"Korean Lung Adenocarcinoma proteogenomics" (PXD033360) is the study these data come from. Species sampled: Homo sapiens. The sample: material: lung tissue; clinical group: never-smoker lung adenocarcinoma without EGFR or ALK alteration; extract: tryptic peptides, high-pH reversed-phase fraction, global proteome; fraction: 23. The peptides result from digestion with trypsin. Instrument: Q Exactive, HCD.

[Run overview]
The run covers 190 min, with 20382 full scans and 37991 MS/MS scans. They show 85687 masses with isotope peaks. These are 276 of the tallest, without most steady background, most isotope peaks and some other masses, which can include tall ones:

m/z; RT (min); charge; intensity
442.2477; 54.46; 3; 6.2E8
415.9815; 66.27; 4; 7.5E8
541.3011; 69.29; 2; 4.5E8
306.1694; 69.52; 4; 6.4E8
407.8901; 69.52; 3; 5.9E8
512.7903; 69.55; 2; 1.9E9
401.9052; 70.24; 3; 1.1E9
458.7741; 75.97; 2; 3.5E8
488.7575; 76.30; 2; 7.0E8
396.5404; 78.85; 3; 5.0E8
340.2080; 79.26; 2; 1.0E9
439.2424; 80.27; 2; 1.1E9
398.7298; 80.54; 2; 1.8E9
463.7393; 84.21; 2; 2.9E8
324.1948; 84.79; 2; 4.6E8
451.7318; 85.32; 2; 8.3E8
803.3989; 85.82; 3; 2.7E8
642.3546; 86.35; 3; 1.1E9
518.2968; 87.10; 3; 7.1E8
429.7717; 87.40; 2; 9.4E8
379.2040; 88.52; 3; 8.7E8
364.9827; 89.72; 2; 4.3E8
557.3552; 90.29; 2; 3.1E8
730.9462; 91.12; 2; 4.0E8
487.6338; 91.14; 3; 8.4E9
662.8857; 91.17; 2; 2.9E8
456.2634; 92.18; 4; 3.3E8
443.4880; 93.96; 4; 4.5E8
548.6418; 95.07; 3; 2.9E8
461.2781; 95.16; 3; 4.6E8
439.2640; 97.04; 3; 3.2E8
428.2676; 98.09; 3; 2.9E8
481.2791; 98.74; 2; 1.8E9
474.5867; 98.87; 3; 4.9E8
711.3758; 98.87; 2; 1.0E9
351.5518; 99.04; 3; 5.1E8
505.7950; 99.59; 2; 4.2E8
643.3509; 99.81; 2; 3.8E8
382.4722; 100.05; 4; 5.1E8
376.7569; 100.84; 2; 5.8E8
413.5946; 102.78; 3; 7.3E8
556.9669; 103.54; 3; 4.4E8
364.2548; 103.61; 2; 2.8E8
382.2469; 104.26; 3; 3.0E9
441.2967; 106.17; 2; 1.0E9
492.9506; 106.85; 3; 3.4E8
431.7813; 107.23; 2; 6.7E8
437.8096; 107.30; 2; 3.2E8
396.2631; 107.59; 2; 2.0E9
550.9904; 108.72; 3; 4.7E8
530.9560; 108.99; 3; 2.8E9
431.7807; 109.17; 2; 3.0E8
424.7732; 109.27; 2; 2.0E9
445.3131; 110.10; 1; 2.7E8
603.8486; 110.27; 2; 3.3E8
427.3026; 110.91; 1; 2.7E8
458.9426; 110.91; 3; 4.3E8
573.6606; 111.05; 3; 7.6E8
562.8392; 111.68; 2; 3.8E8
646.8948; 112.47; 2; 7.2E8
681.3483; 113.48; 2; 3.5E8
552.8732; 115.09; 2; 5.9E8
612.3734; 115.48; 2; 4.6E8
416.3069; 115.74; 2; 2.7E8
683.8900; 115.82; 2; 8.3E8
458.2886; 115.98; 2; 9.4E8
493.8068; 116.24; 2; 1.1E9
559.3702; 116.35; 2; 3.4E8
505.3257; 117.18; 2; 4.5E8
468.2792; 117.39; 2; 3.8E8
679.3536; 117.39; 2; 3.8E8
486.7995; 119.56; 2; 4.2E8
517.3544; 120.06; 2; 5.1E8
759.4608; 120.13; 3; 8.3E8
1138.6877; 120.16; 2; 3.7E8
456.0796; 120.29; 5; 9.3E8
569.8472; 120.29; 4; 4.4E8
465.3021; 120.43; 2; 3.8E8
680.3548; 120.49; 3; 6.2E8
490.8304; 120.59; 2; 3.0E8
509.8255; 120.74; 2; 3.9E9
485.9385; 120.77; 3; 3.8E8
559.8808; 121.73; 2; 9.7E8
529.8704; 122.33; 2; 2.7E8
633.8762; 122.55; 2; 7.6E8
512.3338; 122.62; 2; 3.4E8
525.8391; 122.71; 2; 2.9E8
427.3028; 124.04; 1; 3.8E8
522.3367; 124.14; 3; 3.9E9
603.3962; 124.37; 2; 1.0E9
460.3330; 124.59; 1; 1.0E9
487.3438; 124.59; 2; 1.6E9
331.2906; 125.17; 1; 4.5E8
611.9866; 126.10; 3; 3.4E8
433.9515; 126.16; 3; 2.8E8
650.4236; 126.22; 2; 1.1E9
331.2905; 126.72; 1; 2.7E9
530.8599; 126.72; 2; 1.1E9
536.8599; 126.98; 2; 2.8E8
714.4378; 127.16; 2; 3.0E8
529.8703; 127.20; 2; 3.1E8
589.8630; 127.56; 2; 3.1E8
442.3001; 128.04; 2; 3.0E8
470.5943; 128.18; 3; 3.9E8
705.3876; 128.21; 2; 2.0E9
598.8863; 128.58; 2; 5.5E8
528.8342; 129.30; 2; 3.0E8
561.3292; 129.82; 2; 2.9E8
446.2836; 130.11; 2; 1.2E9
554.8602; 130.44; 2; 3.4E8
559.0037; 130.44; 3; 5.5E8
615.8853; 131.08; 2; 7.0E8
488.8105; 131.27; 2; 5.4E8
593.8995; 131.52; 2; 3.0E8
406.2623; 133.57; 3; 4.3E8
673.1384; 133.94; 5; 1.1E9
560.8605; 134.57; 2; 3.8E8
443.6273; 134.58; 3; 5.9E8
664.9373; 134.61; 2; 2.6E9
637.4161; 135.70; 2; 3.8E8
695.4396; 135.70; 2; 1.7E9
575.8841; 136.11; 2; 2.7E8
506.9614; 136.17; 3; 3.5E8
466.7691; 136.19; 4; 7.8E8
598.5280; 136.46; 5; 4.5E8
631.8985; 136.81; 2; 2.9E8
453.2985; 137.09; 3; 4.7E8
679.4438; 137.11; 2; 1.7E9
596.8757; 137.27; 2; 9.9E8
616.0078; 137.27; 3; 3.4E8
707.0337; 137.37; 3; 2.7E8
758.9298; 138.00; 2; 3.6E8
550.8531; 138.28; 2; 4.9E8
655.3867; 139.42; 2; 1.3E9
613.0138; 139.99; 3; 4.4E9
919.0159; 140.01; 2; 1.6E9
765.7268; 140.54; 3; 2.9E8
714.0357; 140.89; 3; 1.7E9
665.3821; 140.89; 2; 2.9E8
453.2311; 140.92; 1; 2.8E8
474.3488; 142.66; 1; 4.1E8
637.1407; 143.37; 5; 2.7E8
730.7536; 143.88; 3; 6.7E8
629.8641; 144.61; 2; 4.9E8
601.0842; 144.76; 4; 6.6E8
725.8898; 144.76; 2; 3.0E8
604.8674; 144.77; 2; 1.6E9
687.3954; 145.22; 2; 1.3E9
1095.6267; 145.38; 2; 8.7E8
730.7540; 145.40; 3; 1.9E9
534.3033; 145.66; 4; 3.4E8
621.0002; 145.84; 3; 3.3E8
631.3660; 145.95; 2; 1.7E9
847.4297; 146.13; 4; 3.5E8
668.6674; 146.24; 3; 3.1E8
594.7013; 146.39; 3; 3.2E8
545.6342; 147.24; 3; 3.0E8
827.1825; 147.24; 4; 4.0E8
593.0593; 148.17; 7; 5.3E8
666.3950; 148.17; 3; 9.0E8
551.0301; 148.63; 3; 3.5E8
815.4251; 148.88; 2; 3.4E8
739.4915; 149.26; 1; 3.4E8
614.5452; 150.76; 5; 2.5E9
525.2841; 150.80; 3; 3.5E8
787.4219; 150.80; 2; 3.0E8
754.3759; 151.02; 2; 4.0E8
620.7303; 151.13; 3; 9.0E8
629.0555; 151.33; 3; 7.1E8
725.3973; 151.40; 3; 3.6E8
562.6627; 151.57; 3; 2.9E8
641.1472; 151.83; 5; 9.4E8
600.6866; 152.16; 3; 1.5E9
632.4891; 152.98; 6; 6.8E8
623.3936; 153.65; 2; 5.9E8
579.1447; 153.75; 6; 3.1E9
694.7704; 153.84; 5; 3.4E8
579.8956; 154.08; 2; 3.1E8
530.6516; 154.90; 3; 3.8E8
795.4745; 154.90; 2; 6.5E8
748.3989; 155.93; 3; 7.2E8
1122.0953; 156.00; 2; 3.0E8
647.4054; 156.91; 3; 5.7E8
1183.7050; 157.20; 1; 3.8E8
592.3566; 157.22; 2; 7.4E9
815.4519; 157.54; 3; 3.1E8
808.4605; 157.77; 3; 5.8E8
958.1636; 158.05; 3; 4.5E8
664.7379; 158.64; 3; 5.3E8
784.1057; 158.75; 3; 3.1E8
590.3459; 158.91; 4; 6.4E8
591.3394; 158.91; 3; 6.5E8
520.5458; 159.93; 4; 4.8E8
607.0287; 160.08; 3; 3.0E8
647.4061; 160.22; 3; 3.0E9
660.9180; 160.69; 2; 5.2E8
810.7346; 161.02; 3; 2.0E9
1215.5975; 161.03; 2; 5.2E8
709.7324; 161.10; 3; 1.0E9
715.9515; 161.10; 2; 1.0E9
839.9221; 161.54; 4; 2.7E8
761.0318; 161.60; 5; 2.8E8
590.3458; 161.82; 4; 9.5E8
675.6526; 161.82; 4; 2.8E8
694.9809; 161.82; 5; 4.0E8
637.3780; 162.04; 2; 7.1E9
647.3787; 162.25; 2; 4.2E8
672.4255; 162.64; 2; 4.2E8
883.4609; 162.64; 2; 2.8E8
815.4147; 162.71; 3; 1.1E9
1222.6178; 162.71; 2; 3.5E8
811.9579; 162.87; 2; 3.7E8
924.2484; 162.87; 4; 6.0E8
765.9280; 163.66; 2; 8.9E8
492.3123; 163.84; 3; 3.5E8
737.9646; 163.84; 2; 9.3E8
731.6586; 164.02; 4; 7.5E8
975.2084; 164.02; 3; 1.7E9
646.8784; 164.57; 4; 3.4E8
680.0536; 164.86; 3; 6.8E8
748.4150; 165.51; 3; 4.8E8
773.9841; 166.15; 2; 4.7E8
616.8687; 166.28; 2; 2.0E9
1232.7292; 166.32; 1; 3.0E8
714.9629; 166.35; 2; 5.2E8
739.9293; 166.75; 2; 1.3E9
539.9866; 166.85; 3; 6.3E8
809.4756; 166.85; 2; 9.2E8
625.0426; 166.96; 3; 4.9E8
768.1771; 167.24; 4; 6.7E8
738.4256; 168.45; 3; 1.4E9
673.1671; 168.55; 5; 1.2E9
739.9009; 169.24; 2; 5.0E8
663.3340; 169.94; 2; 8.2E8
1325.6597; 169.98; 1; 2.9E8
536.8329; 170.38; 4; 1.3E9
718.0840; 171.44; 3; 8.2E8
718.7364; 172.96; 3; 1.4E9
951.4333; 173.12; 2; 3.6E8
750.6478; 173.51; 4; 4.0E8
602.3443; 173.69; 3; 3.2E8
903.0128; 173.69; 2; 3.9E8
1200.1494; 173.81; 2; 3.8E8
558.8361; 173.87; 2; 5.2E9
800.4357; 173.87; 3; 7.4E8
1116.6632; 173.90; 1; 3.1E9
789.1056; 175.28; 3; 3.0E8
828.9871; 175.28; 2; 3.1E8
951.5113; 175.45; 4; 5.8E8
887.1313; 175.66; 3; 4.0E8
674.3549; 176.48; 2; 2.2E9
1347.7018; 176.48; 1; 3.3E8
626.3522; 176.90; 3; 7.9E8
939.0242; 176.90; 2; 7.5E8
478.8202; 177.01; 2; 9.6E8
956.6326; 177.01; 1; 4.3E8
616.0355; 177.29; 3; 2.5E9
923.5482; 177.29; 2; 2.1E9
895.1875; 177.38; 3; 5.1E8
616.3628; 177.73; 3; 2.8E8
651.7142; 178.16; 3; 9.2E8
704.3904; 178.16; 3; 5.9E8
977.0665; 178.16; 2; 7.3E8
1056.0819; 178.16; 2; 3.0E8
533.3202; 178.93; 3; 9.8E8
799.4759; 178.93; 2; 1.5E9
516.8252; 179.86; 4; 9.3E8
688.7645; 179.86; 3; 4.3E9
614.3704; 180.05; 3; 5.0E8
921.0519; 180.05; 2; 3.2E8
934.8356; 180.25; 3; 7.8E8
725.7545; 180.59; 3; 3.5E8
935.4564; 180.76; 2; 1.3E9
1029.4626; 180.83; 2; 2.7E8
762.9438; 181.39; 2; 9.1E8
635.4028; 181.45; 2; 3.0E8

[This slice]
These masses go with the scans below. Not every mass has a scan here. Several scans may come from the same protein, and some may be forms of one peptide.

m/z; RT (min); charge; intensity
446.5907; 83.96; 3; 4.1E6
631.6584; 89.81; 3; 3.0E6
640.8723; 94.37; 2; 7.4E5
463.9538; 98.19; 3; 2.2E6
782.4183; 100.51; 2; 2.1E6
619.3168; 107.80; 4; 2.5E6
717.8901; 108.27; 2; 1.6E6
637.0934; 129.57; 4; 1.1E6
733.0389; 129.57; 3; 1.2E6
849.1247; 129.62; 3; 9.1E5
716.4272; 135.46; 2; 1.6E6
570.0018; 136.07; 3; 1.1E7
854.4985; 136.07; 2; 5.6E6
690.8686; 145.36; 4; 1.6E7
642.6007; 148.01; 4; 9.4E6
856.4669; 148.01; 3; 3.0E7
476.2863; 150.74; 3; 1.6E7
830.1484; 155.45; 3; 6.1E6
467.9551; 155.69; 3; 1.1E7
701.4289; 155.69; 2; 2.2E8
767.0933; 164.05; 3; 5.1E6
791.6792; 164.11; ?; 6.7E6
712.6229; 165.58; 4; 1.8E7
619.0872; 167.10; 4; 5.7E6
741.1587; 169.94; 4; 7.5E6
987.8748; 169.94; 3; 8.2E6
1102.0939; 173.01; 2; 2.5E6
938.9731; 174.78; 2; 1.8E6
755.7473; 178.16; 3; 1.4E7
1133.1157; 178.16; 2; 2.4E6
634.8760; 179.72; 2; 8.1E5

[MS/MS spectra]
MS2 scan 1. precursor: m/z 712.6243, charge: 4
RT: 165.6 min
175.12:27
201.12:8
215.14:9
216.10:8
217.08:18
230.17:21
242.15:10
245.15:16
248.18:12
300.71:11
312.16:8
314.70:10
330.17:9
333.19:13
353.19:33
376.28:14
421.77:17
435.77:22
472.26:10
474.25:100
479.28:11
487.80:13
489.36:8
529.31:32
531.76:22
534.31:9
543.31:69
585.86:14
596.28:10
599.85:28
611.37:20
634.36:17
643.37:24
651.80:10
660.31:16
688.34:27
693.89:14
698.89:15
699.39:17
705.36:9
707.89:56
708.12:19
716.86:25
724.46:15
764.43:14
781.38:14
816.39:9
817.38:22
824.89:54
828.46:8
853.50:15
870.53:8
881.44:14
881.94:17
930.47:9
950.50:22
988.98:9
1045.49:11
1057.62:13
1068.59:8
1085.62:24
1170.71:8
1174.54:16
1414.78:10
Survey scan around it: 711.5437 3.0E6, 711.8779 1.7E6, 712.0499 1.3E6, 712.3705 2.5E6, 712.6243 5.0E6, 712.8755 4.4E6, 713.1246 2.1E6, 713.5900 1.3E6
Possible sequences: {"[+229.1629]-IRELESQISELQEDLESERASR with an M+1 precursor": "99%"}
From: Myosin-9 (MYH9, P35579)
Fragment annotation: 175.12 = y1, 201.12 = int(IS), 216.10 = int(SQ), 217.08 = int(ES), 230.17 = cleaved tag, 242.15 = int(QI), 245.15 = y4 2+, 312.16 = int(LES-H2O), 314.70 = b3 2+, 330.17 = int(LES), 333.19 = y3, 353.19 = y6 2+, 435.77 = b5 2+, 472.26 = y4-NH3, 474.25 = y8 2+, 479.28 = b6 2+, 531.76 = y9 2+, 534.31 = b7-H2O 2+, 543.31 = b7 2+, 596.28 = y10 2+, 599.85 = b8 2+, 611.37 = b3-NH3, 634.36 = b9-H2O 2+, 643.37 = b9 2+, 651.80 = y11-NH3 2+, 660.31 = y11 2+, 688.34 = y6-NH3, 698.89 = b10-H2O 2+, 699.39 = b10-H2O 2+ isotope, 705.36 = y6, 707.89 = b10 2+, 708.12 = precursor-NH3 4+, 716.86 = y12 2+, 724.46 = b4-NH3, 764.43 = b11 2+, 781.38 = y13 2+, 817.38 = y7-NH3, 824.89 = y14 2+, 828.46 = b12 2+, 853.50 = b5-NH3, 870.53 = b5, 881.44 = y15 2+, 881.94 = y15 2+ isotope, 930.47 = y8-NH3, 950.50 = b14 2+, 988.98 = y17 2+, 1045.49 = y9-NH3, 1057.62 = a7, 1068.59 = b7-NH3, 1085.62 = b7, 1174.54 = y10-NH3, 1414.78 = b10

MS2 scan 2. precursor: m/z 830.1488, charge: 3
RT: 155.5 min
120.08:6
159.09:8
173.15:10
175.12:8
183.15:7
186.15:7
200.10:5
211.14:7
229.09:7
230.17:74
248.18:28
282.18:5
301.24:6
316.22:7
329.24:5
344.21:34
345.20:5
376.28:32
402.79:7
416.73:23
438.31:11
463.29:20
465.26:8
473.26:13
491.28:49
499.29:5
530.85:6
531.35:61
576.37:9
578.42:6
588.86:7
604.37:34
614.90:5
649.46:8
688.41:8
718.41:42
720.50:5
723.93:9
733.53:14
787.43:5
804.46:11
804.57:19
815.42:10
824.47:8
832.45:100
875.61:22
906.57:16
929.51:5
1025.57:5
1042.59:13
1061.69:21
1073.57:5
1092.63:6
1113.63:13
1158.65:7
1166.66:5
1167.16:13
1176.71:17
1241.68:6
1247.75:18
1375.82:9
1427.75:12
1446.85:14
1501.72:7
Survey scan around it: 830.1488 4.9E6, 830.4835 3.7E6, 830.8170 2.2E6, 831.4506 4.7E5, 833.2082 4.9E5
Possible sequences: {"[+229.1629]-NFINNPLAQADWAAK[+229.1629]K[+229.1629]": "99%"}
From: Myosin-9 (MYH9, P35579)
Fragment annotation: 120.08 = imm(F), 159.09 = imm(W), 183.15 = int(PL-CO), 200.10 = int(AQ), 211.14 = int(PL), 229.09 = int(NN), 230.17 = cleaved tag, 282.18 = int(PLA), 316.22 = a1, 344.21 = b1, 376.28 = y1, 402.79 = y3 2+, 438.31 = y4 2+, 463.29 = a2, 491.28 = b2, 531.35 = y5 2+, 576.37 = a3, 588.86 = y6 2+, 604.37 = b3, 688.41 = y8 2+, 718.41 = b4, 723.93 = y9 2+, 733.53 = y2, 804.46 = a5, 804.57 = y3, 815.42 = b5-NH3, 824.47 = precursor-NH3 3+, 832.45 = b5, 875.61 = y4, 929.51 = b6, 1025.57 = b7-NH3, 1042.59 = b7, 1061.69 = y5, 1113.63 = b8, 1176.71 = y6, 1241.68 = b9, 1247.75 = y7, 1375.82 = y8, 1427.75 = b11, 1446.85 = y9

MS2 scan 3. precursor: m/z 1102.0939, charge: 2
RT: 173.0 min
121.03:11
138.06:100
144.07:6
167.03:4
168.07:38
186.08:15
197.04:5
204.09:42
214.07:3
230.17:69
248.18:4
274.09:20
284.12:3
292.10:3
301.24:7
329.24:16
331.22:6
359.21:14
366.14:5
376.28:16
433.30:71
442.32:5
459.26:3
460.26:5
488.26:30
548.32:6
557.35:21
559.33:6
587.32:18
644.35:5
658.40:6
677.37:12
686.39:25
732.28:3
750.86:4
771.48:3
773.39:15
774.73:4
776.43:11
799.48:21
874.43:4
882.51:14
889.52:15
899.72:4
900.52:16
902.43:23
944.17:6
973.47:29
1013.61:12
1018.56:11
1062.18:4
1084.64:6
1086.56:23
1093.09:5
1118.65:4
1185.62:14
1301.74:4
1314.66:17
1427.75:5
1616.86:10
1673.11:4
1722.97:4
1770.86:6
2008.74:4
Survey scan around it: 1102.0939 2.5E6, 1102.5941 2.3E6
Possible sequences: {"[+229.1629]-EEVGEEAIVELVEN[+0.9840]GK[+229.1629]": "99%"}
From: Myosin-9 (MYH9, P35579)
Fragment annotation: 230.17 = cleaved tag, 331.22 = a1, 359.21 = b1, 376.28 = y1, 433.30 = y2, 460.26 = a2, 488.26 = b2, 548.32 = y3, 587.32 = b3, 644.35 = b4, 677.37 = y4, 773.39 = b5, 776.43 = y5, 874.43 = a6, 889.52 = y6, 902.43 = b6, 973.47 = b7, 1018.56 = y7, 1086.56 = b8, 1093.09 = precursor-H2O 2+, 1185.62 = b9, 1301.74 = y10, 1314.66 = b10, 1427.75 = b11, 1616.86 = y13

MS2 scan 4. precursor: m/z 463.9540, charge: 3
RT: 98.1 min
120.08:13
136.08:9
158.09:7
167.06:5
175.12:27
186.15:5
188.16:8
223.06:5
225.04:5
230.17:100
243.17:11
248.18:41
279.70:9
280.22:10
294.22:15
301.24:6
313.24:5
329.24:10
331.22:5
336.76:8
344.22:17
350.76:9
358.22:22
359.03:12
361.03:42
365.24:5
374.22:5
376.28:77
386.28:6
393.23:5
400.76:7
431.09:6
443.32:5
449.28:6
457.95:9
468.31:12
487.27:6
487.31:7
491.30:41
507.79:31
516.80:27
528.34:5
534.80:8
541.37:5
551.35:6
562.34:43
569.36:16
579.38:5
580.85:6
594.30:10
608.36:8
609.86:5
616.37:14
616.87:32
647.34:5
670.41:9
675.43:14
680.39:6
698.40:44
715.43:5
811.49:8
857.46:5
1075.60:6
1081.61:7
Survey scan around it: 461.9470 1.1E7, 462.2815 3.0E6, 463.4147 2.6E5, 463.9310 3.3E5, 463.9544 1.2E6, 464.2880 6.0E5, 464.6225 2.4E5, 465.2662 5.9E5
Possible sequences: {"[+229.1629]-VRTELADK[+229.1629]": "99%"}
From: Myosin-9 (MYH9, P35579)
Fragment annotation: 230.17 = cleaved tag, 243.17 = b2 2+, 301.24 = a1, 329.24 = b1, 358.22 = b4 2+, 376.28 = y1, 457.95 = precursor-H2O 3+, 468.31 = b2-NH3, 491.30 = y2, 507.79 = b7 2+, 562.34 = y3, 569.36 = b3-NH3, 675.43 = y4, 698.40 = b4-NH3, 715.43 = b4, 811.49 = b5-NH3

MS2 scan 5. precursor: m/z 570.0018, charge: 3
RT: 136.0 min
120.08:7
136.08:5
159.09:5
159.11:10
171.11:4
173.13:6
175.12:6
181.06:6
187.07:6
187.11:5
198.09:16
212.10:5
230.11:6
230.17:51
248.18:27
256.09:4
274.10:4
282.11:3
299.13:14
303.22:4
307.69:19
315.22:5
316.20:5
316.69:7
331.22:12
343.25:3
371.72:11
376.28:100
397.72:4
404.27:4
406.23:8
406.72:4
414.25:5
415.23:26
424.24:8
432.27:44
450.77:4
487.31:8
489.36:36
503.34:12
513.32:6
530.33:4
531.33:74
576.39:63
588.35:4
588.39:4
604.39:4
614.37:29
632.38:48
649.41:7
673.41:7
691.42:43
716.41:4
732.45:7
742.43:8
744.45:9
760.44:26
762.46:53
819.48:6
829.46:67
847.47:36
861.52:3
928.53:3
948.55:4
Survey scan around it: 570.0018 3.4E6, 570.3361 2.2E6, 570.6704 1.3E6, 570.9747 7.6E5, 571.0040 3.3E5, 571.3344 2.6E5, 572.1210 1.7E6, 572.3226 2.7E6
Possible sequences: {"[+229.1629]-TTVTQSVADSLK[+229.1629]": "99%"}
From: UMP-CMP kinase 2, mitochondrial (CMPK2, Q5EBM0)
Fragment annotation: 159.11 = int(SV-CO), 171.11 = int(VA), 187.07 = int(AD), 187.11 = int(SV), 212.10 = int(TQ-H2O), 230.11 = int(TQ), 230.17 = cleaved tag, 256.09 = int(ADS-H2O), 274.10 = int(ADS), 303.22 = a1, 331.22 = b1, 376.28 = y1, 404.27 = a2, 414.25 = b2-H2O, 432.27 = b2, 489.36 = y2, 503.34 = a3, 513.32 = b3-H2O, 531.33 = b3, 576.39 = y3, 604.39 = a4, 614.37 = b4-H2O, 632.38 = b4, 673.41 = y4-H2O, 691.42 = y4, 732.45 = a5, 742.43 = b5-H2O, 744.45 = y5-H2O, 760.44 = b5, 762.46 = y5, 819.48 = a6, 829.46 = b6-H2O, 847.47 = b6, 861.52 = y6, 928.53 = b7-H2O, 948.55 = y7

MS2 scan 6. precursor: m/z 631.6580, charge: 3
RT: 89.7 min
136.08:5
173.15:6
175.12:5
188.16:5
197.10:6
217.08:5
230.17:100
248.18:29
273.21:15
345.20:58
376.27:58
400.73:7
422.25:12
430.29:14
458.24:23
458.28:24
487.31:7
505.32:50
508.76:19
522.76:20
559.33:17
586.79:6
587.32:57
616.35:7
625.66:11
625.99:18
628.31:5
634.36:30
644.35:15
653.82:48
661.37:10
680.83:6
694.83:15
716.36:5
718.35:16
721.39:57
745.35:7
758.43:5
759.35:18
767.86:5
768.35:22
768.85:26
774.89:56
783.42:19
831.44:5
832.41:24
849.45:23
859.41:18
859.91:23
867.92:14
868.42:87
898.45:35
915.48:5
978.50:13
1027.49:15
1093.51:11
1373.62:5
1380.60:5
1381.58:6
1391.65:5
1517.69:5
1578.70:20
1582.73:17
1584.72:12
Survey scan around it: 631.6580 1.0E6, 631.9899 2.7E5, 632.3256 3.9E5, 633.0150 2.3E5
Possible sequences: {"[+229.1629]-DLQ[+0.9840]GRDEQSEEK[+229.1629]": "99%"}
From: Myosin-9 (MYH9, P35579)
Fragment annotation: 217.08 = int(SE), 230.17 = cleaved tag, 345.20 = b1, 376.27 = y1, 400.73 = b5 2+, 430.29 = a2, 458.24 = b6 2+, 458.28 = b2, 487.31 = y2-H2O, 505.32 = y2, 522.76 = b7 2+, 559.33 = a3, 586.79 = b8 2+, 587.32 = b3, 616.35 = y3-H2O, 625.66 = precursor-H2O 3+, 625.99 = precursor-NH3 3+, 634.36 = y3, 644.35 = b4, 653.82 = y9 2+, 694.83 = b10 2+, 718.35 = y10 2+, 721.39 = y4, 759.35 = b11 2+, 774.89 = y11 2+, 783.42 = b5-NH3, 831.44 = y5-H2O, 849.45 = y5, 898.45 = b6-NH3, 915.48 = b6, 978.50 = y6, 1027.49 = b7-NH3, 1093.51 = y7, 1517.69 = b11

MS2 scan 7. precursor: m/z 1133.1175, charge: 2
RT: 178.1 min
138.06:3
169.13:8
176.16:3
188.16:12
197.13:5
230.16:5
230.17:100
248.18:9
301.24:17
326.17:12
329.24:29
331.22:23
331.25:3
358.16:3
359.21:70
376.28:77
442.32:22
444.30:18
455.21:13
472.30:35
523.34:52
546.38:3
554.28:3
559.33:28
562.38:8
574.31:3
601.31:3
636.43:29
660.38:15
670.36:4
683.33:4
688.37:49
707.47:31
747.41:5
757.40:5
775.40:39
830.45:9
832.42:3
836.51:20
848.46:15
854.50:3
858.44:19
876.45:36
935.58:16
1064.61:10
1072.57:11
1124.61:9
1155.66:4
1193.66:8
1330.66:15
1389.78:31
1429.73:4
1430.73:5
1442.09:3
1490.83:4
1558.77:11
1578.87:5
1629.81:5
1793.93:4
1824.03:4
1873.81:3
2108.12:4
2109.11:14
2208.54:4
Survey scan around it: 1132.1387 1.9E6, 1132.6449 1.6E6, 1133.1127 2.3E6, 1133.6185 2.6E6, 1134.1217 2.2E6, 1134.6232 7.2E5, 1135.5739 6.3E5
Possible sequences: {"[+229.1629]-EISESTPVEEVEALFK[+229.1629]": "99%"}
From: La-related protein 4B (LARP4B, Q92615)
Fragment annotation: 169.13 = int(PV-CO), 197.13 = int(PV), 230.17 = cleaved tag, 326.17 = int(PVE), 331.22 = a1, 358.16 = int(VEE), 359.21 = b1, 376.28 = y1, 444.30 = a2, 455.21 = int(PVEE), 472.30 = b2, 523.34 = y2, 554.28 = int(PVEEV), 559.33 = b3, 636.43 = y3, 660.38 = a4, 670.36 = b4-H2O, 683.33 = int(PVEEVE), 688.37 = b4, 707.47 = y4, 747.41 = a5, 757.40 = b5-H2O, 775.40 = b5, 836.51 = y5, 848.46 = a6, 858.44 = b6-H2O, 876.45 = b6, 935.58 = y6, 1064.61 = y7, 1072.57 = b8, 1124.61 = precursor-NH3 2+, 1193.66 = y8, 1330.66 = b10, 1389.78 = y10, 1429.73 = b11, 1430.73 = b11 isotope, 1490.83 = y11, 1558.77 = b12, 1629.81 = b13, 1793.93 = y14

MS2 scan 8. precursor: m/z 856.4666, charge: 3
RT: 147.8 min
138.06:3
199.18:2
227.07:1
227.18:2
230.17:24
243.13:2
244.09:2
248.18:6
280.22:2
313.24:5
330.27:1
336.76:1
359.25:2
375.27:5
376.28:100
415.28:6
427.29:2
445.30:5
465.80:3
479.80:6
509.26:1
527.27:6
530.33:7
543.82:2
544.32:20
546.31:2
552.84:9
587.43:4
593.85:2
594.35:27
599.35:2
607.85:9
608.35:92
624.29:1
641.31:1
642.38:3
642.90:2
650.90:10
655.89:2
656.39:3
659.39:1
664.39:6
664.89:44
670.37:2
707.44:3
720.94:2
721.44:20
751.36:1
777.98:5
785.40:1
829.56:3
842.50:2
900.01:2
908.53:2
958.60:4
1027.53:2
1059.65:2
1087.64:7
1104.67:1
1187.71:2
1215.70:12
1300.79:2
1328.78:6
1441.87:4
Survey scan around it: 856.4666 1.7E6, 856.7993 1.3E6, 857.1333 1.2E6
Possible sequences: {"[+229.1629]-K[+229.1629]LEEEQIILEDQNC[+47.9847]K[+229.1629]": "90%"}
From: Myosin-9 (MYH9, P35579)
Fragment annotation: 199.18 = int(II-CO), 227.18 = int(II), 230.17 = cleaved tag, 243.13 = int(LE), 244.09 = int(DQ), 359.25 = y1-NH3, 376.28 = y1, 415.28 = b3 2+, 479.80 = b4 2+, 509.26 = y2-H2O, 527.27 = y2, 544.32 = b5 2+, 587.43 = b1, 599.35 = b6-H2O 2+, 608.35 = b6 2+, 624.29 = y3-NH3, 641.31 = y3, 655.89 = b7-H2O 2+, 656.39 = b7-NH3 2+, 664.89 = b7 2+, 721.44 = b8 2+, 751.36 = y4-H2O, 777.98 = b9 2+, 829.56 = b3, 842.50 = b10 2+, 900.01 = b11 2+, 958.60 = b4, 1059.65 = a5, 1087.64 = b5, 1187.71 = a6, 1215.70 = b6, 1300.79 = a7, 1328.78 = b7, 1441.87 = b8

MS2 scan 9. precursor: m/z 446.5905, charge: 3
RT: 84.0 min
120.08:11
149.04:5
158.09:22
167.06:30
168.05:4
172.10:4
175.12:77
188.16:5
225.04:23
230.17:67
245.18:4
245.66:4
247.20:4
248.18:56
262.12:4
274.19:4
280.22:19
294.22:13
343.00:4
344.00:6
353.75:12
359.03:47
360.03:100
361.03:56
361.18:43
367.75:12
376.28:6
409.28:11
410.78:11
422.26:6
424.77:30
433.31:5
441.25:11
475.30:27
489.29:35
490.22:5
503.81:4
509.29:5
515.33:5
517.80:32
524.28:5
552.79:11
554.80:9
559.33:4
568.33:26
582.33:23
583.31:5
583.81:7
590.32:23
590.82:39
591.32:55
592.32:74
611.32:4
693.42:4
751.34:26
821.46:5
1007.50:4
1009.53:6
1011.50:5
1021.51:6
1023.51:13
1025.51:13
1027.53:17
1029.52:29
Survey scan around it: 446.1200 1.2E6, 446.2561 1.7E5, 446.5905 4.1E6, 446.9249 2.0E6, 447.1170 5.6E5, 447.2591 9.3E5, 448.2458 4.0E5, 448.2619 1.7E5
Possible sequences: {"[+229.1629]-K[+229.1629]FNEGER": "98%"}
From: Myosin-9 (MYH9, P35579)
Fragment annotation: 120.08 = imm(F), 158.09 = y1-NH3, 175.12 = y1, 230.17 = cleaved tag, 294.22 = b1 2+, 361.18 = y3, 367.75 = b2 2+, 424.77 = b3 2+, 489.29 = b4 2+, 490.22 = y4, 509.29 = b5-NH3 2+, 517.80 = b5 2+, 582.33 = b6 2+, 751.34 = y6

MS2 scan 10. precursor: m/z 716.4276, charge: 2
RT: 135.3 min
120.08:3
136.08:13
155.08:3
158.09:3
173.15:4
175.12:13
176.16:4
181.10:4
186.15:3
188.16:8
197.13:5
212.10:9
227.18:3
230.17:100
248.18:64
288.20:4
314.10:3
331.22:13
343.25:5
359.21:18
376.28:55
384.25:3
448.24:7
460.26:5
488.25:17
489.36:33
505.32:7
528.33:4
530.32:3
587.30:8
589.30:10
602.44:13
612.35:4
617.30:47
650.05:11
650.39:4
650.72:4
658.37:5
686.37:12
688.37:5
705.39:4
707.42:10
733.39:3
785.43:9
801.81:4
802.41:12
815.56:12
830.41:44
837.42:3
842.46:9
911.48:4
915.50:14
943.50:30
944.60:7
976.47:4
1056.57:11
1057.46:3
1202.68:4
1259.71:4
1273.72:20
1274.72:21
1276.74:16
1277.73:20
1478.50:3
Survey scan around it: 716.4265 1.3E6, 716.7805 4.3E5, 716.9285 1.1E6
Possible sequences: {"[+229.1629]-EQ[+0.9840]EVNILK[+229.1629]": "99%"}
From: Myosin-9 (MYH9, P35579)
Fragment annotation: 227.18 = int(IL), 230.17 = cleaved tag, 331.22 = a1, 359.21 = b1, 376.28 = y1, 460.26 = a2, 488.25 = b2, 489.36 = y2, 589.30 = a3, 602.44 = y3, 617.30 = b3, 707.42 = precursor-H2O 2+, 802.41 = a5, 815.56 = y5, 830.41 = b5, 915.50 = a6, 943.50 = b6, 944.60 = y6, 1056.57 = b7

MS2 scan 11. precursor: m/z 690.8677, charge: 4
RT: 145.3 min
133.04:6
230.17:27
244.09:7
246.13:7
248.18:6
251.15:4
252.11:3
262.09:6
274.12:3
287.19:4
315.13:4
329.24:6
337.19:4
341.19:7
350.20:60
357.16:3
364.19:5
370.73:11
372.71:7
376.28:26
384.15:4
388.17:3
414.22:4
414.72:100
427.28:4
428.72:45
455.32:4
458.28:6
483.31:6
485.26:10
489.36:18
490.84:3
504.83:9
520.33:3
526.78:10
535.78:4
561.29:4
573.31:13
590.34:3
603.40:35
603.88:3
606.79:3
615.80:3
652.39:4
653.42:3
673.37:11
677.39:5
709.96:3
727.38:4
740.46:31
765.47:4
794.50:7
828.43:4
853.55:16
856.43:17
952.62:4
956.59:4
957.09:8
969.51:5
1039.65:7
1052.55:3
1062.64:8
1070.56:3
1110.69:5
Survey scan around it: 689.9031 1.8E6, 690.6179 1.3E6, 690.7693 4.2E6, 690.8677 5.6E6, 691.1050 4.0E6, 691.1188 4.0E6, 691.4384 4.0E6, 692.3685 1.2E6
Possible sequences: {"[+229.1629]-VEDM[+15.9949]AELTC[+57.0215]LNEASVLHNLK[+229.1629]": "90%"}
From: Myosin-9 (MYH9, P35579) (or a close relative)
Fragment annotation: 133.04 = imm(C(cam)), 230.17 = cleaved tag, 315.13 = int(NEA), 329.24 = b1, 370.73 = y4 2+, 376.28 = y1, 388.17 = int(C[+57.0215]LN), 427.28 = y5 2+, 458.28 = b2, 489.36 = y2, 520.33 = y7 2+, 573.31 = b3, 603.40 = y3, 677.39 = y10 2+, 727.38 = b5-CH4SO, 740.46 = y4, 853.55 = y5, 856.43 = b6-CH4SO, 952.62 = y6, 969.51 = b7-CH4SO, 1039.65 = y7, 1070.56 = b8-CH4SO, 1110.69 = y8

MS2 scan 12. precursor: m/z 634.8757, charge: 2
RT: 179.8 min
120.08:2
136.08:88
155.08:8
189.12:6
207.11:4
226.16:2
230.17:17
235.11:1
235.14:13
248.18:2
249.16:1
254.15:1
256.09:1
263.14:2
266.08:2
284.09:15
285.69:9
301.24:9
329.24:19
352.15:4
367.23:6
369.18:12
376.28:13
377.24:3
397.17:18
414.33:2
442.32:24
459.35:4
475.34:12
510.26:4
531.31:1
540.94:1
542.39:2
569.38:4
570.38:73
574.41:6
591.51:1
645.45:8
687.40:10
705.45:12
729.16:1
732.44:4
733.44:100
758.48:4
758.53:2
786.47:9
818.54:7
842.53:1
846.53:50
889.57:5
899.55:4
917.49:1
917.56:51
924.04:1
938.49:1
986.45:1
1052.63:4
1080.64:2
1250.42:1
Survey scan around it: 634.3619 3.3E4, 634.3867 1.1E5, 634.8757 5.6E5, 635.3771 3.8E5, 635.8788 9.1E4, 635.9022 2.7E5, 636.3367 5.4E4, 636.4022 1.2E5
Possible sequences: {"[+229.1629]-VIQYLAYVA": "99%"}
From: Myosin-9 (MYH9, P35579)
Fragment annotation: 136.08 = imm(Y), 189.12 = y2, 207.11 = int(AY-CO), 230.17 = cleaved tag, 235.11 = int(AY), 235.14 = int(YV-CO), 263.14 = int(YV), 301.24 = a1, 329.24 = b1, 414.33 = a2, 442.32 = b2, 542.39 = a3, 570.38 = b3, 705.45 = a4, 733.44 = b4, 818.54 = a5, 846.53 = b5, 889.57 = a6, 899.55 = b6-H2O, 917.56 = b6

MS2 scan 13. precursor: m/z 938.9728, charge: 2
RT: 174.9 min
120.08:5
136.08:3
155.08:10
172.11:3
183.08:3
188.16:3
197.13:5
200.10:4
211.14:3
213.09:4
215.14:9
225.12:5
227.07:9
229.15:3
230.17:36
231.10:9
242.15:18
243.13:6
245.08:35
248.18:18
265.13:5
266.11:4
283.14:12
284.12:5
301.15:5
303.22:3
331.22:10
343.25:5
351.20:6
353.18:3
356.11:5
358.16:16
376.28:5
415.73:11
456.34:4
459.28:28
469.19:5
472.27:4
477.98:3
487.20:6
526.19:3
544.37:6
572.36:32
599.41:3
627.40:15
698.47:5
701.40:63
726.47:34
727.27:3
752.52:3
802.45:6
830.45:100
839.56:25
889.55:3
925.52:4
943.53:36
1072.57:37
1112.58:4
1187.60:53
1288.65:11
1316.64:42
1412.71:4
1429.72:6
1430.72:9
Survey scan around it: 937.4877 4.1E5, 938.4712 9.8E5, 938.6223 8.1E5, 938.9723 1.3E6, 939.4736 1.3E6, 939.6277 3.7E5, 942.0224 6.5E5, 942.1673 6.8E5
Possible sequences: {"[+229.1629]-TQLEELEDELQATE": "90%"}
From: Myosin-9 (MYH9, P35579) (or a close relative)
Fragment annotation: 172.11 = int(QA-CO), 200.10 = int(QA), 215.14 = int(LE-CO), 225.12 = int(LE-H2O), 227.07 = int(ED-H2O), 230.17 = cleaved tag, 231.10 = y2-H2O, 242.15 = int(QL), 243.13 = int(LE), 245.08 = int(ED), 283.14 = int(QAT-H2O), 301.15 = int(QAT), 303.22 = a1, 331.22 = b1, 358.16 = int(LED), 459.28 = b2, 487.20 = int(ELED), 544.37 = a3, 572.36 = b3, 701.40 = b4, 802.45 = a5, 830.45 = b5, 925.52 = b6-H2O, 943.53 = b6, 1072.57 = b7, 1187.60 = b8, 1288.65 = a9, 1316.64 = b9, 1412.71 = b10-NH3, 1429.72 = b10, 1430.72 = b10 isotope

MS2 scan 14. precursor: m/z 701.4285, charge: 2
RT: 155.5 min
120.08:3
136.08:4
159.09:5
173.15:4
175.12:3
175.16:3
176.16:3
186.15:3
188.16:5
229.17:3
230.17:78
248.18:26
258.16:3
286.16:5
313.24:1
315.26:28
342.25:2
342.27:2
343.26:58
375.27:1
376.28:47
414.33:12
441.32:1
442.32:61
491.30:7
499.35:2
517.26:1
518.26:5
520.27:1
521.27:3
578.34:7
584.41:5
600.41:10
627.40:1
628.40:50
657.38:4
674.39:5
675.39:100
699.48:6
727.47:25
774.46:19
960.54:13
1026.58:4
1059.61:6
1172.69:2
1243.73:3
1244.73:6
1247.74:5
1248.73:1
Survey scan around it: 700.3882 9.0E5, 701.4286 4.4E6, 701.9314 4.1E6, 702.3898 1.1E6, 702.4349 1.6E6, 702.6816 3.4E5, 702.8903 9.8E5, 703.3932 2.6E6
Possible sequences: {"[+229.1629]-LVWVPSDK[+229.1629]": "99%"}
From: Myosin-9 (MYH9, P35579)
Fragment annotation: 159.09 = imm(W), 230.17 = cleaved tag, 258.16 = int(VW-CO), 286.16 = int(VW), 315.26 = a1, 343.26 = b1, 376.28 = y1, 414.33 = a2, 442.32 = b2, 491.30 = y2, 578.34 = y3, 600.41 = a3, 628.40 = b3, 657.38 = y4-H2O, 675.39 = y4, 699.48 = a4, 727.47 = b4, 774.46 = y5, 960.54 = y6, 1026.58 = b7, 1059.61 = y7

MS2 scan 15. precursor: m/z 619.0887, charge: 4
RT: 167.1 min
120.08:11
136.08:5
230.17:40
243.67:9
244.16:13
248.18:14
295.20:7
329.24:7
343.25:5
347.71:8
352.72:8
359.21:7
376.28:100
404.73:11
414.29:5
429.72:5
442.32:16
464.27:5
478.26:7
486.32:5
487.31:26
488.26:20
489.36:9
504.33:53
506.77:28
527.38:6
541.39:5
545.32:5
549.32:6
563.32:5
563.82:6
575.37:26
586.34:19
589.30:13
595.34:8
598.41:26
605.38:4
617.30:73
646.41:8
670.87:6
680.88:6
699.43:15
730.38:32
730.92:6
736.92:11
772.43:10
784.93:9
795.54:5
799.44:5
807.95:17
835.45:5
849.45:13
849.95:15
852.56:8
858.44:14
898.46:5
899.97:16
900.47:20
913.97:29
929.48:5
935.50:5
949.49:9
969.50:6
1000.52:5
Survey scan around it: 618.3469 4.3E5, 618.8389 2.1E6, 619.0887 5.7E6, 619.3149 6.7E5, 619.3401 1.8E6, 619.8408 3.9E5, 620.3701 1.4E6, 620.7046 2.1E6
Possible sequences: {"[+229.1629]-EEELQAALARVEEEAAQK[+229.1629] with an M+1 precursor": "99%"}
From: Myosin-9 (MYH9, P35579)
Fragment annotation: 230.17 = cleaved tag, 244.16 = y2-NH3 2+, 359.21 = b1, 376.28 = y1, 486.32 = y2-H2O, 487.31 = y2-NH3, 488.26 = b2, 504.33 = y2, 575.37 = y3, 589.30 = a3, 617.30 = b3, 646.41 = y4, 670.87 = b10 2+, 730.38 = b4, 736.92 = y11 2+, 772.43 = y12 2+, 784.93 = b12 2+, 799.44 = y13-NH3 2+, 807.95 = y13 2+, 849.45 = b13 2+, 849.95 = b13 2+ isotope, 858.44 = b5, 913.97 = b14 2+, 929.48 = b6, 949.49 = b15 2+, 1000.52 = b7

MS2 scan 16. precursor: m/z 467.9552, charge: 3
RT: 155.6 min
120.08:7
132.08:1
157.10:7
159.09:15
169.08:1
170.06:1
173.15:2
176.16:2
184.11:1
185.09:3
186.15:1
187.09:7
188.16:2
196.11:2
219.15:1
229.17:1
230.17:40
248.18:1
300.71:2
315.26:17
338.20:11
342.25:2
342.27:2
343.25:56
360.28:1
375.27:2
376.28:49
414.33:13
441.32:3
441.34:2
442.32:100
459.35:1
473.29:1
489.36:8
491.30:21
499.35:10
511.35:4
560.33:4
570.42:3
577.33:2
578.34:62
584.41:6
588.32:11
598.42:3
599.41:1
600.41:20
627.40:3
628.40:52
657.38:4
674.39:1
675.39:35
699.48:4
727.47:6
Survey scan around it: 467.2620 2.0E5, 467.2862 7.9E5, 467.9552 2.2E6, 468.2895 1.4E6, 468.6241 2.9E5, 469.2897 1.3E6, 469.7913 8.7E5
Same neutral mass as scan 14, in a different charge state and at about the same time. Recurring here: that scan's b1, b2, b3, b4, y1, y2, y3 and y4.
Possible sequences: {"[+229.1629]-LVWVPSDK[+229.1629]": "99%"}
From: Myosin-9 (MYH9, P35579)
Fragment annotation: 157.10 = int(PS-CO), 159.09 = imm(W), 185.09 = int(PS), 230.17 = cleaved tag, 315.26 = a1, 338.20 = y4 2+, 343.25 = b1, 376.28 = y1, 414.33 = a2, 442.32 = b2, 473.29 = y2-H2O, 491.30 = y2, 560.33 = y3-H2O, 578.34 = y3, 600.41 = a3, 628.40 = b3, 657.38 = y4-H2O, 675.39 = y4, 699.48 = a4, 727.47 = b4

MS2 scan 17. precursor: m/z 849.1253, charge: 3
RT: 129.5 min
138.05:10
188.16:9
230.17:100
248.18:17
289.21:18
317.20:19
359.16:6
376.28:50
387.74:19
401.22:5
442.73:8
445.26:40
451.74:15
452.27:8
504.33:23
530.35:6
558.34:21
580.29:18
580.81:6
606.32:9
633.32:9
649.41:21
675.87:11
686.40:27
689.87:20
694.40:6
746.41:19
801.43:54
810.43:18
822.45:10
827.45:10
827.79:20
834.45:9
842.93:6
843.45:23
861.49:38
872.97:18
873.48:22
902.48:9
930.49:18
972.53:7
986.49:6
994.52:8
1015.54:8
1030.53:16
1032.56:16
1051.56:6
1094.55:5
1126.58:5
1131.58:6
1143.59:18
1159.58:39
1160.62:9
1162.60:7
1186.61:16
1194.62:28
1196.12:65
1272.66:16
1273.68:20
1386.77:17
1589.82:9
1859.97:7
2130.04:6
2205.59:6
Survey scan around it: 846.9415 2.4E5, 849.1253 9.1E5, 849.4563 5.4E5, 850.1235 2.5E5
Possible sequences: {"[+229.1629]-SQLQDTQELLQEENRQK[+229.1629]": "99%"}
From: Myosin-9 (MYH9, P35579)
Fragment annotation: 230.17 = cleaved tag, 289.21 = a1, 317.20 = b1, 359.16 = int(TQE), 376.28 = y1, 387.74 = y4 2+, 445.26 = b2, 452.27 = y5 2+, 504.33 = y2, 530.35 = a3, 558.34 = b3, 580.81 = y7 2+, 686.40 = b4, 801.43 = b5, 822.45 = y11 2+, 843.45 = precursor-NH3 3+, 872.97 = y12 2+, 873.48 = y12 2+ isotope, 902.48 = b6, 930.49 = y13 2+, 994.52 = y14 2+, 1015.54 = y6-NH3, 1030.53 = b7, 1032.56 = y6, 1131.58 = a8, 1143.59 = y7-NH3, 1159.58 = b8, 1160.62 = y7, 1272.66 = b9, 1859.97 = y13

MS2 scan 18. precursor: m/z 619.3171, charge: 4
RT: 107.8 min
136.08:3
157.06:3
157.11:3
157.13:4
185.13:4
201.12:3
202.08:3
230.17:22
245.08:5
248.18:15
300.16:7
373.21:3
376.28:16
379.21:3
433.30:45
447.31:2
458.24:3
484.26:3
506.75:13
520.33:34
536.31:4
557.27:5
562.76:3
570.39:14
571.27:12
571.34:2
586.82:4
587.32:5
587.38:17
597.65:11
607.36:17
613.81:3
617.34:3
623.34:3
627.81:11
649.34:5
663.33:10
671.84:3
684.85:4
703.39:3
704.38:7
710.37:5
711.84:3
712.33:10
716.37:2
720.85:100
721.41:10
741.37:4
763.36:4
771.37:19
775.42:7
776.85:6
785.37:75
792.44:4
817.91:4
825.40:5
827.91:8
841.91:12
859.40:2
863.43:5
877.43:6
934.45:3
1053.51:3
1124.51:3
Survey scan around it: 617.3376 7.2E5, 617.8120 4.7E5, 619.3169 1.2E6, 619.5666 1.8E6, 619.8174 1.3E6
Possible sequences: {"RQAQQERDELADEIANSSGK[+229.1629]": "99%"}
From: Myosin-9 (MYH9, P35579)
Fragment annotation: 157.13 = int(LA-CO), 185.13 = int(LA), 202.08 = int(NS), 230.17 = cleaved tag, 245.08 = int(DE), 300.16 = int(LAD), 376.28 = y1, 433.30 = y2, 484.26 = b4, 506.75 = b8 2+, 520.33 = y3, 562.76 = b9-NH3 2+, 571.27 = b9 2+, 607.36 = y4, 627.81 = b10 2+, 663.33 = b11 2+, 703.39 = y5-H2O, 704.38 = y5-NH3, 711.84 = b12-H2O 2+, 712.33 = b12-NH3 2+, 720.85 = b12 2+, 721.41 = y5, 741.37 = b6, 775.42 = y6-NH3, 776.85 = b13-NH3 2+, 785.37 = b13 2+, 792.44 = y6, 841.91 = b14 2+, 877.43 = b15 2+, 934.45 = b16 2+, 1124.51 = b9-NH3

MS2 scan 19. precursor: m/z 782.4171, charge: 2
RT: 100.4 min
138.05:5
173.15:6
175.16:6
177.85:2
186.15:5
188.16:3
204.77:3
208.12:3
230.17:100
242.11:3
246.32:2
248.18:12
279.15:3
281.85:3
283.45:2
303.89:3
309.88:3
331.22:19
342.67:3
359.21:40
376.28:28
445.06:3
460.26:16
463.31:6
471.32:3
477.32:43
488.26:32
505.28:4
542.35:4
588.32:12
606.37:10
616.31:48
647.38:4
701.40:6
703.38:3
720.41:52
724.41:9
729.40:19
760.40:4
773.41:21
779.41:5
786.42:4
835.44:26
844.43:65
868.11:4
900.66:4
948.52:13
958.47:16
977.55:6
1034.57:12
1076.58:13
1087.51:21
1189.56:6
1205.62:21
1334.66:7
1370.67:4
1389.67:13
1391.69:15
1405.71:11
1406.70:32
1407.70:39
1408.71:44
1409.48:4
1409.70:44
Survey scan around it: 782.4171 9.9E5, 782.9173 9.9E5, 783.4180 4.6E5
Possible sequences: {"[+229.1629]-EEQLDNETK[+229.1629]": "99%"}
From: Myosin-9 (MYH9, P35579)
Fragment annotation: 230.17 = cleaved tag, 331.22 = a1, 359.21 = b1, 376.28 = y1, 460.26 = a2, 477.32 = y2, 488.26 = b2, 588.32 = a3, 606.37 = y3, 616.31 = b3, 701.40 = a4, 703.38 = y4-NH3, 720.41 = y4, 729.40 = b4, 773.41 = precursor-H2O 2+, 835.44 = y5, 844.43 = b5, 948.52 = y6, 958.47 = b6, 1076.58 = y7, 1087.51 = b7, 1205.62 = y8

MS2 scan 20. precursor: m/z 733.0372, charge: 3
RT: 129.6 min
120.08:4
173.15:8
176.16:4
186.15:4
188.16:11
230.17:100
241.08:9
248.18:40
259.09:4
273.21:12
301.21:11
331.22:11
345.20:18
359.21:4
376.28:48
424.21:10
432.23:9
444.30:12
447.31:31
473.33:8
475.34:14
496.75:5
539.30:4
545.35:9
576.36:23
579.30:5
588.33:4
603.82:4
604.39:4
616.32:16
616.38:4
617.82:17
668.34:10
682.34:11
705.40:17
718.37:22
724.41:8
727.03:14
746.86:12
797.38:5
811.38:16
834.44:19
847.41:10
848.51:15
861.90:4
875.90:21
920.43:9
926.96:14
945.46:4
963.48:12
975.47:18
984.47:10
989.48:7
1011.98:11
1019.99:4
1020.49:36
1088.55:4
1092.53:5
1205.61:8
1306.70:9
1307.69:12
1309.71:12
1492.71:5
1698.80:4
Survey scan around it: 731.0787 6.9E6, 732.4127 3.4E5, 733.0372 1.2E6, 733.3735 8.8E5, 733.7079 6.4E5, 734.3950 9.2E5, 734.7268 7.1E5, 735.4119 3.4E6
Possible sequences: {"[+229.1629]-N[+0.9840]SFREQLEEEEEAK[+229.1629]": "99%"}
From: Myosin-9 (MYH9, P35579)
Fragment annotation: 120.08 = imm(F), 230.17 = cleaved tag, 241.08 = int(EE-H2O), 259.09 = int(EE), 345.20 = b1, 376.28 = y1, 424.21 = b5-NH3 2+, 432.23 = b2, 447.31 = y2, 496.75 = b6 2+, 576.36 = y3, 579.30 = b3, 617.82 = b8 2+, 682.34 = b9 2+, 705.40 = y4, 718.37 = b4-NH3, 727.03 = precursor-H2O 3+, 746.86 = b10 2+, 811.38 = b11 2+, 834.44 = y5, 847.41 = b5-NH3, 875.90 = b12 2+, 926.96 = y13 2+, 945.46 = y6-H2O, 963.48 = y6, 975.47 = b6-NH3, 1088.55 = b7-NH3, 1092.53 = y7, 1205.61 = y8, 1492.71 = b10

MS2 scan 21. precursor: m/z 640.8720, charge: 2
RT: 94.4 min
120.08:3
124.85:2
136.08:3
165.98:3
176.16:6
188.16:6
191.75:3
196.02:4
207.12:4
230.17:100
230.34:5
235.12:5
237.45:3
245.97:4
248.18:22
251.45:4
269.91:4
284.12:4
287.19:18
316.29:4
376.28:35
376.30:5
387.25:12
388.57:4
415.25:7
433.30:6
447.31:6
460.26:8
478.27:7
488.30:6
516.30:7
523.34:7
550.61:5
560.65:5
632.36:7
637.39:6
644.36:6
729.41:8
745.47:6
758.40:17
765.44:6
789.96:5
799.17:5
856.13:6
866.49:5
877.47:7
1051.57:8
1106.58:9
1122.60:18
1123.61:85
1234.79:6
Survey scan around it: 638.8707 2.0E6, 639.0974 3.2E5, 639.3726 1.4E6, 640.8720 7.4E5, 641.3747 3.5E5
Possible sequences: {"[+229.1629]-GQTQNFK[+229.1629]": "99%"}
From: Cystine/glutamate transporter (SLC7A11, Q9UPY5)
Fragment annotation: 120.08 = imm(F), 230.17 = cleaved tag, 287.19 = b1, 376.28 = y1, 387.25 = a2, 415.25 = b2, 488.30 = a3, 516.30 = b3, 523.34 = y2, 632.36 = precursor-NH3 2+, 637.39 = y3, 644.36 = b4, 758.40 = b5, 765.44 = y4, 866.49 = y5

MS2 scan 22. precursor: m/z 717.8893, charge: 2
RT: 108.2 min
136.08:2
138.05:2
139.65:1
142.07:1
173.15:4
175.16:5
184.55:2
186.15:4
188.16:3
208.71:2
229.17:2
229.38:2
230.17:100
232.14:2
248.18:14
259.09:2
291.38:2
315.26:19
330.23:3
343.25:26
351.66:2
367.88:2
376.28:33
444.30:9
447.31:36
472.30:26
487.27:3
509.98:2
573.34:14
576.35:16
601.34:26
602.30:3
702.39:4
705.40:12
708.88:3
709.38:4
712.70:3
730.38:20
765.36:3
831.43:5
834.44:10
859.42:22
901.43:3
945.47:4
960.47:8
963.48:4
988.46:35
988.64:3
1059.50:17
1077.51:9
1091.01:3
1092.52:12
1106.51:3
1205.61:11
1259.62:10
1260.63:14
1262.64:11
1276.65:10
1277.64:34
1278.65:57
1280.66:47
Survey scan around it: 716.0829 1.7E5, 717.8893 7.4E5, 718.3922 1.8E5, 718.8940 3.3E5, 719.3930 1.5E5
Relative to scan 20, the neutral mass is about 762.33 Da lighter. The peaks in common include that scan's y1, y2, y3, y4, y5, y6 and y7. Moved by the same mass: that scan's b10 to 730.38 (b4 here).
Possible sequences: {"[+229.1629]-LEEEEEAK[+229.1629]": "99%"}
From: Myosin-9 (MYH9, P35579)
Fragment annotation: 230.17 = cleaved tag, 259.09 = int(EE), 315.26 = a1, 343.25 = b1, 376.28 = y1, 444.30 = a2, 447.31 = y2, 472.30 = b2, 573.34 = a3, 576.35 = y3, 601.34 = b3, 702.39 = a4, 705.40 = y4, 708.88 = precursor-H2O 2+, 709.38 = precursor-H2O 2+ isotope, 730.38 = b4, 831.43 = a5, 834.44 = y5, 859.42 = b5, 945.47 = y6-H2O, 960.47 = a6, 963.48 = y6, 988.46 = b6, 1059.50 = b7, 1092.52 = y7

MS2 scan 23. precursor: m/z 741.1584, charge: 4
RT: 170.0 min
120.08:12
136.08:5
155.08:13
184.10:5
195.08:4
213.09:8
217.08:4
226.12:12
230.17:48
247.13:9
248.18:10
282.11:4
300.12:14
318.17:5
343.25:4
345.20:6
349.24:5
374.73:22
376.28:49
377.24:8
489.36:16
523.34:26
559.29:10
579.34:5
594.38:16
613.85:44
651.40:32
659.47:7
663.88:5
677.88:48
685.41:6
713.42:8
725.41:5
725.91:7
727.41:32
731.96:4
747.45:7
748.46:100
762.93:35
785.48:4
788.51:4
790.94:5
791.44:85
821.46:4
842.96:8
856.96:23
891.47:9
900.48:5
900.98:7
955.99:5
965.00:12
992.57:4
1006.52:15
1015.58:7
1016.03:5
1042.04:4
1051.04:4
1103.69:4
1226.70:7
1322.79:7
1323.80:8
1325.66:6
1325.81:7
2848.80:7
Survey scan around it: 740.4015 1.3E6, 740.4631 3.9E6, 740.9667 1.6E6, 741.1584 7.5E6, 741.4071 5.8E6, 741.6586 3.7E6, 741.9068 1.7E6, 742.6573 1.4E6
Possible sequences: {"[+229.1629]-DVDRIIGLDQVAGMSETALPGAFK[+229.1629]": "99%"}
From: Myosin-9 (MYH9, P35579)
Fragment annotation: 120.08 = imm(F), 155.08 = int(PG), 217.08 = int(SE), 226.12 = int(PGA), 230.17 = cleaved tag, 345.20 = b1, 374.73 = y5 2+, 376.28 = y1, 523.34 = y2, 559.29 = b3, 594.38 = y3, 613.85 = b9 2+, 651.40 = y4, 677.88 = b10 2+, 727.41 = b11 2+, 748.46 = y5, 762.93 = b12 2+, 791.44 = b13 2+, 856.96 = b14 2+, 891.47 = b15-H2O 2+, 900.48 = b15 2+, 900.98 = b15 2+ isotope, 955.99 = b16-H2O 2+, 965.00 = b16 2+, 1006.52 = b17-H2O 2+, 1042.04 = b18-H2O 2+, 1051.04 = b18 2+, 1226.70 = b9
Apparently also in the isolation window: [+229.1629]-FTTLEGLLK[+229.1629]/2 at m/z 740.46, with 489.36 = y2, 579.34 = b3, 659.47 = y4, 788.51 = y5, 821.46 = b5, 1103.69 = y8

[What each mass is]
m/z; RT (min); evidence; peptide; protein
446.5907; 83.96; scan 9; [+229.1629]-K[+229.1629]FNEGER; MYH9
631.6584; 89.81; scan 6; [+229.1629]-DLQ[+0.9840]GRDEQSEEK[+229.1629]; MYH9
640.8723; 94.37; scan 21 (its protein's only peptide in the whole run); [+229.1629]-GQTQNFK[+229.1629]; SLC7A11 (rests on one peptide)
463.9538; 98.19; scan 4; [+229.1629]-VRTELADK[+229.1629]; MYH9
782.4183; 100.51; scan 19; [+229.1629]-EEQLDNETK[+229.1629]; MYH9
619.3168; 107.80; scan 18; RQAQQERDELADEIANSSGK[+229.1629]; MYH9
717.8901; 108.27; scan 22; [+229.1629]-LEEEEEAK[+229.1629]; MYH9
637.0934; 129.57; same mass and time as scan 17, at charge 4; [+229.1629]-SQLQDTQELLQEENRQK[+229.1629]; MYH9
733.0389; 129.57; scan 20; [+229.1629]-N[+0.9840]SFREQLEEEEEAK[+229.1629]; MYH9
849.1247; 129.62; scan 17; [+229.1629]-SQLQDTQELLQEENRQK[+229.1629]; MYH9
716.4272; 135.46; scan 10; [+229.1629]-EQ[+0.9840]EVNILK[+229.1629]; MYH9
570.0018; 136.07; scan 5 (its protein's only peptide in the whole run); [+229.1629]-TTVTQSVADSLK[+229.1629]; CMPK2 (rests on one peptide)
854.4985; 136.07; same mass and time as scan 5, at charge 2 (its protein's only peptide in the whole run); [+229.1629]-TTVTQSVADSLK[+229.1629]; CMPK2 (rests on one peptide)
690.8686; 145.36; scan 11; [+229.1629]-VEDM[+15.9949]AELTC[+57.0215]LNEASVLHNLK[+229.1629]; MYH9 (or a close relative)
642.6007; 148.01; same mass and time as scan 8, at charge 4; [+229.1629]-K[+229.1629]LEEEQIILEDQNC[+47.9847]K[+229.1629]; MYH9
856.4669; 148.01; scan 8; [+229.1629]-K[+229.1629]LEEEQIILEDQNC[+47.9847]K[+229.1629]; MYH9
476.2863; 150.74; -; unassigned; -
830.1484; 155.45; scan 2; [+229.1629]-NFINNPLAQADWAAK[+229.1629]K[+229.1629]; MYH9
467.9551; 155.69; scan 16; [+229.1629]-LVWVPSDK[+229.1629]; MYH9
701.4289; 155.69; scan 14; [+229.1629]-LVWVPSDK[+229.1629]; MYH9
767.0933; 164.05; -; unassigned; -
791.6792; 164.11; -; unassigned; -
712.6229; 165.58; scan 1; [+229.1629]-IRELESQISELQEDLESERASR with an M+1 precursor; MYH9
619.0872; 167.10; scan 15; [+229.1629]-EEELQAALARVEEEAAQK[+229.1629] with an M+1 precursor; MYH9
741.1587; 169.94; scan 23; [+229.1629]-DVDRIIGLDQVAGMSETALPGAFK[+229.1629]; MYH9
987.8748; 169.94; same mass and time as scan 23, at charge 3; [+229.1629]-DVDRIIGLDQVAGMSETALPGAFK[+229.1629]; MYH9
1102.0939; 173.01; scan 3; [+229.1629]-EEVGEEAIVELVEN[+0.9840]GK[+229.1629]; MYH9
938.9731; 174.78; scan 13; [+229.1629]-TQLEELEDELQATE; MYH9 (or a close relative)
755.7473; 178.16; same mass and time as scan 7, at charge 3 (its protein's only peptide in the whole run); [+229.1629]-EISESTPVEEVEALFK[+229.1629]; LARP4B (rests on one peptide)
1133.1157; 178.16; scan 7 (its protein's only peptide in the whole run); [+229.1629]-EISESTPVEEVEALFK[+229.1629]; LARP4B (rests on one peptide)
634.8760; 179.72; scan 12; [+229.1629]-VIQYLAYVA; MYH9

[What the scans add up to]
- Scans 1, 2, 3, 4, 6, 8, 9, 10, 11, 12, 13, 14, 15, 16, 17, 18, 19, 20, 22 and 23: 19 peptides of Myosin-9 (MYH9, P35579). These scans cover residues 15-38, 48-63, 83-102, 187-195, 614-637, 975-989, 1082-1099, 1106-1127, 1166-1173, 1260-1274, 1308-1324, 1339-1352, 1539-1552, 1572-1583, 1697-1716 and 1820-1828 of its 1960 residues. 2 of the peptides could also come from a close relative.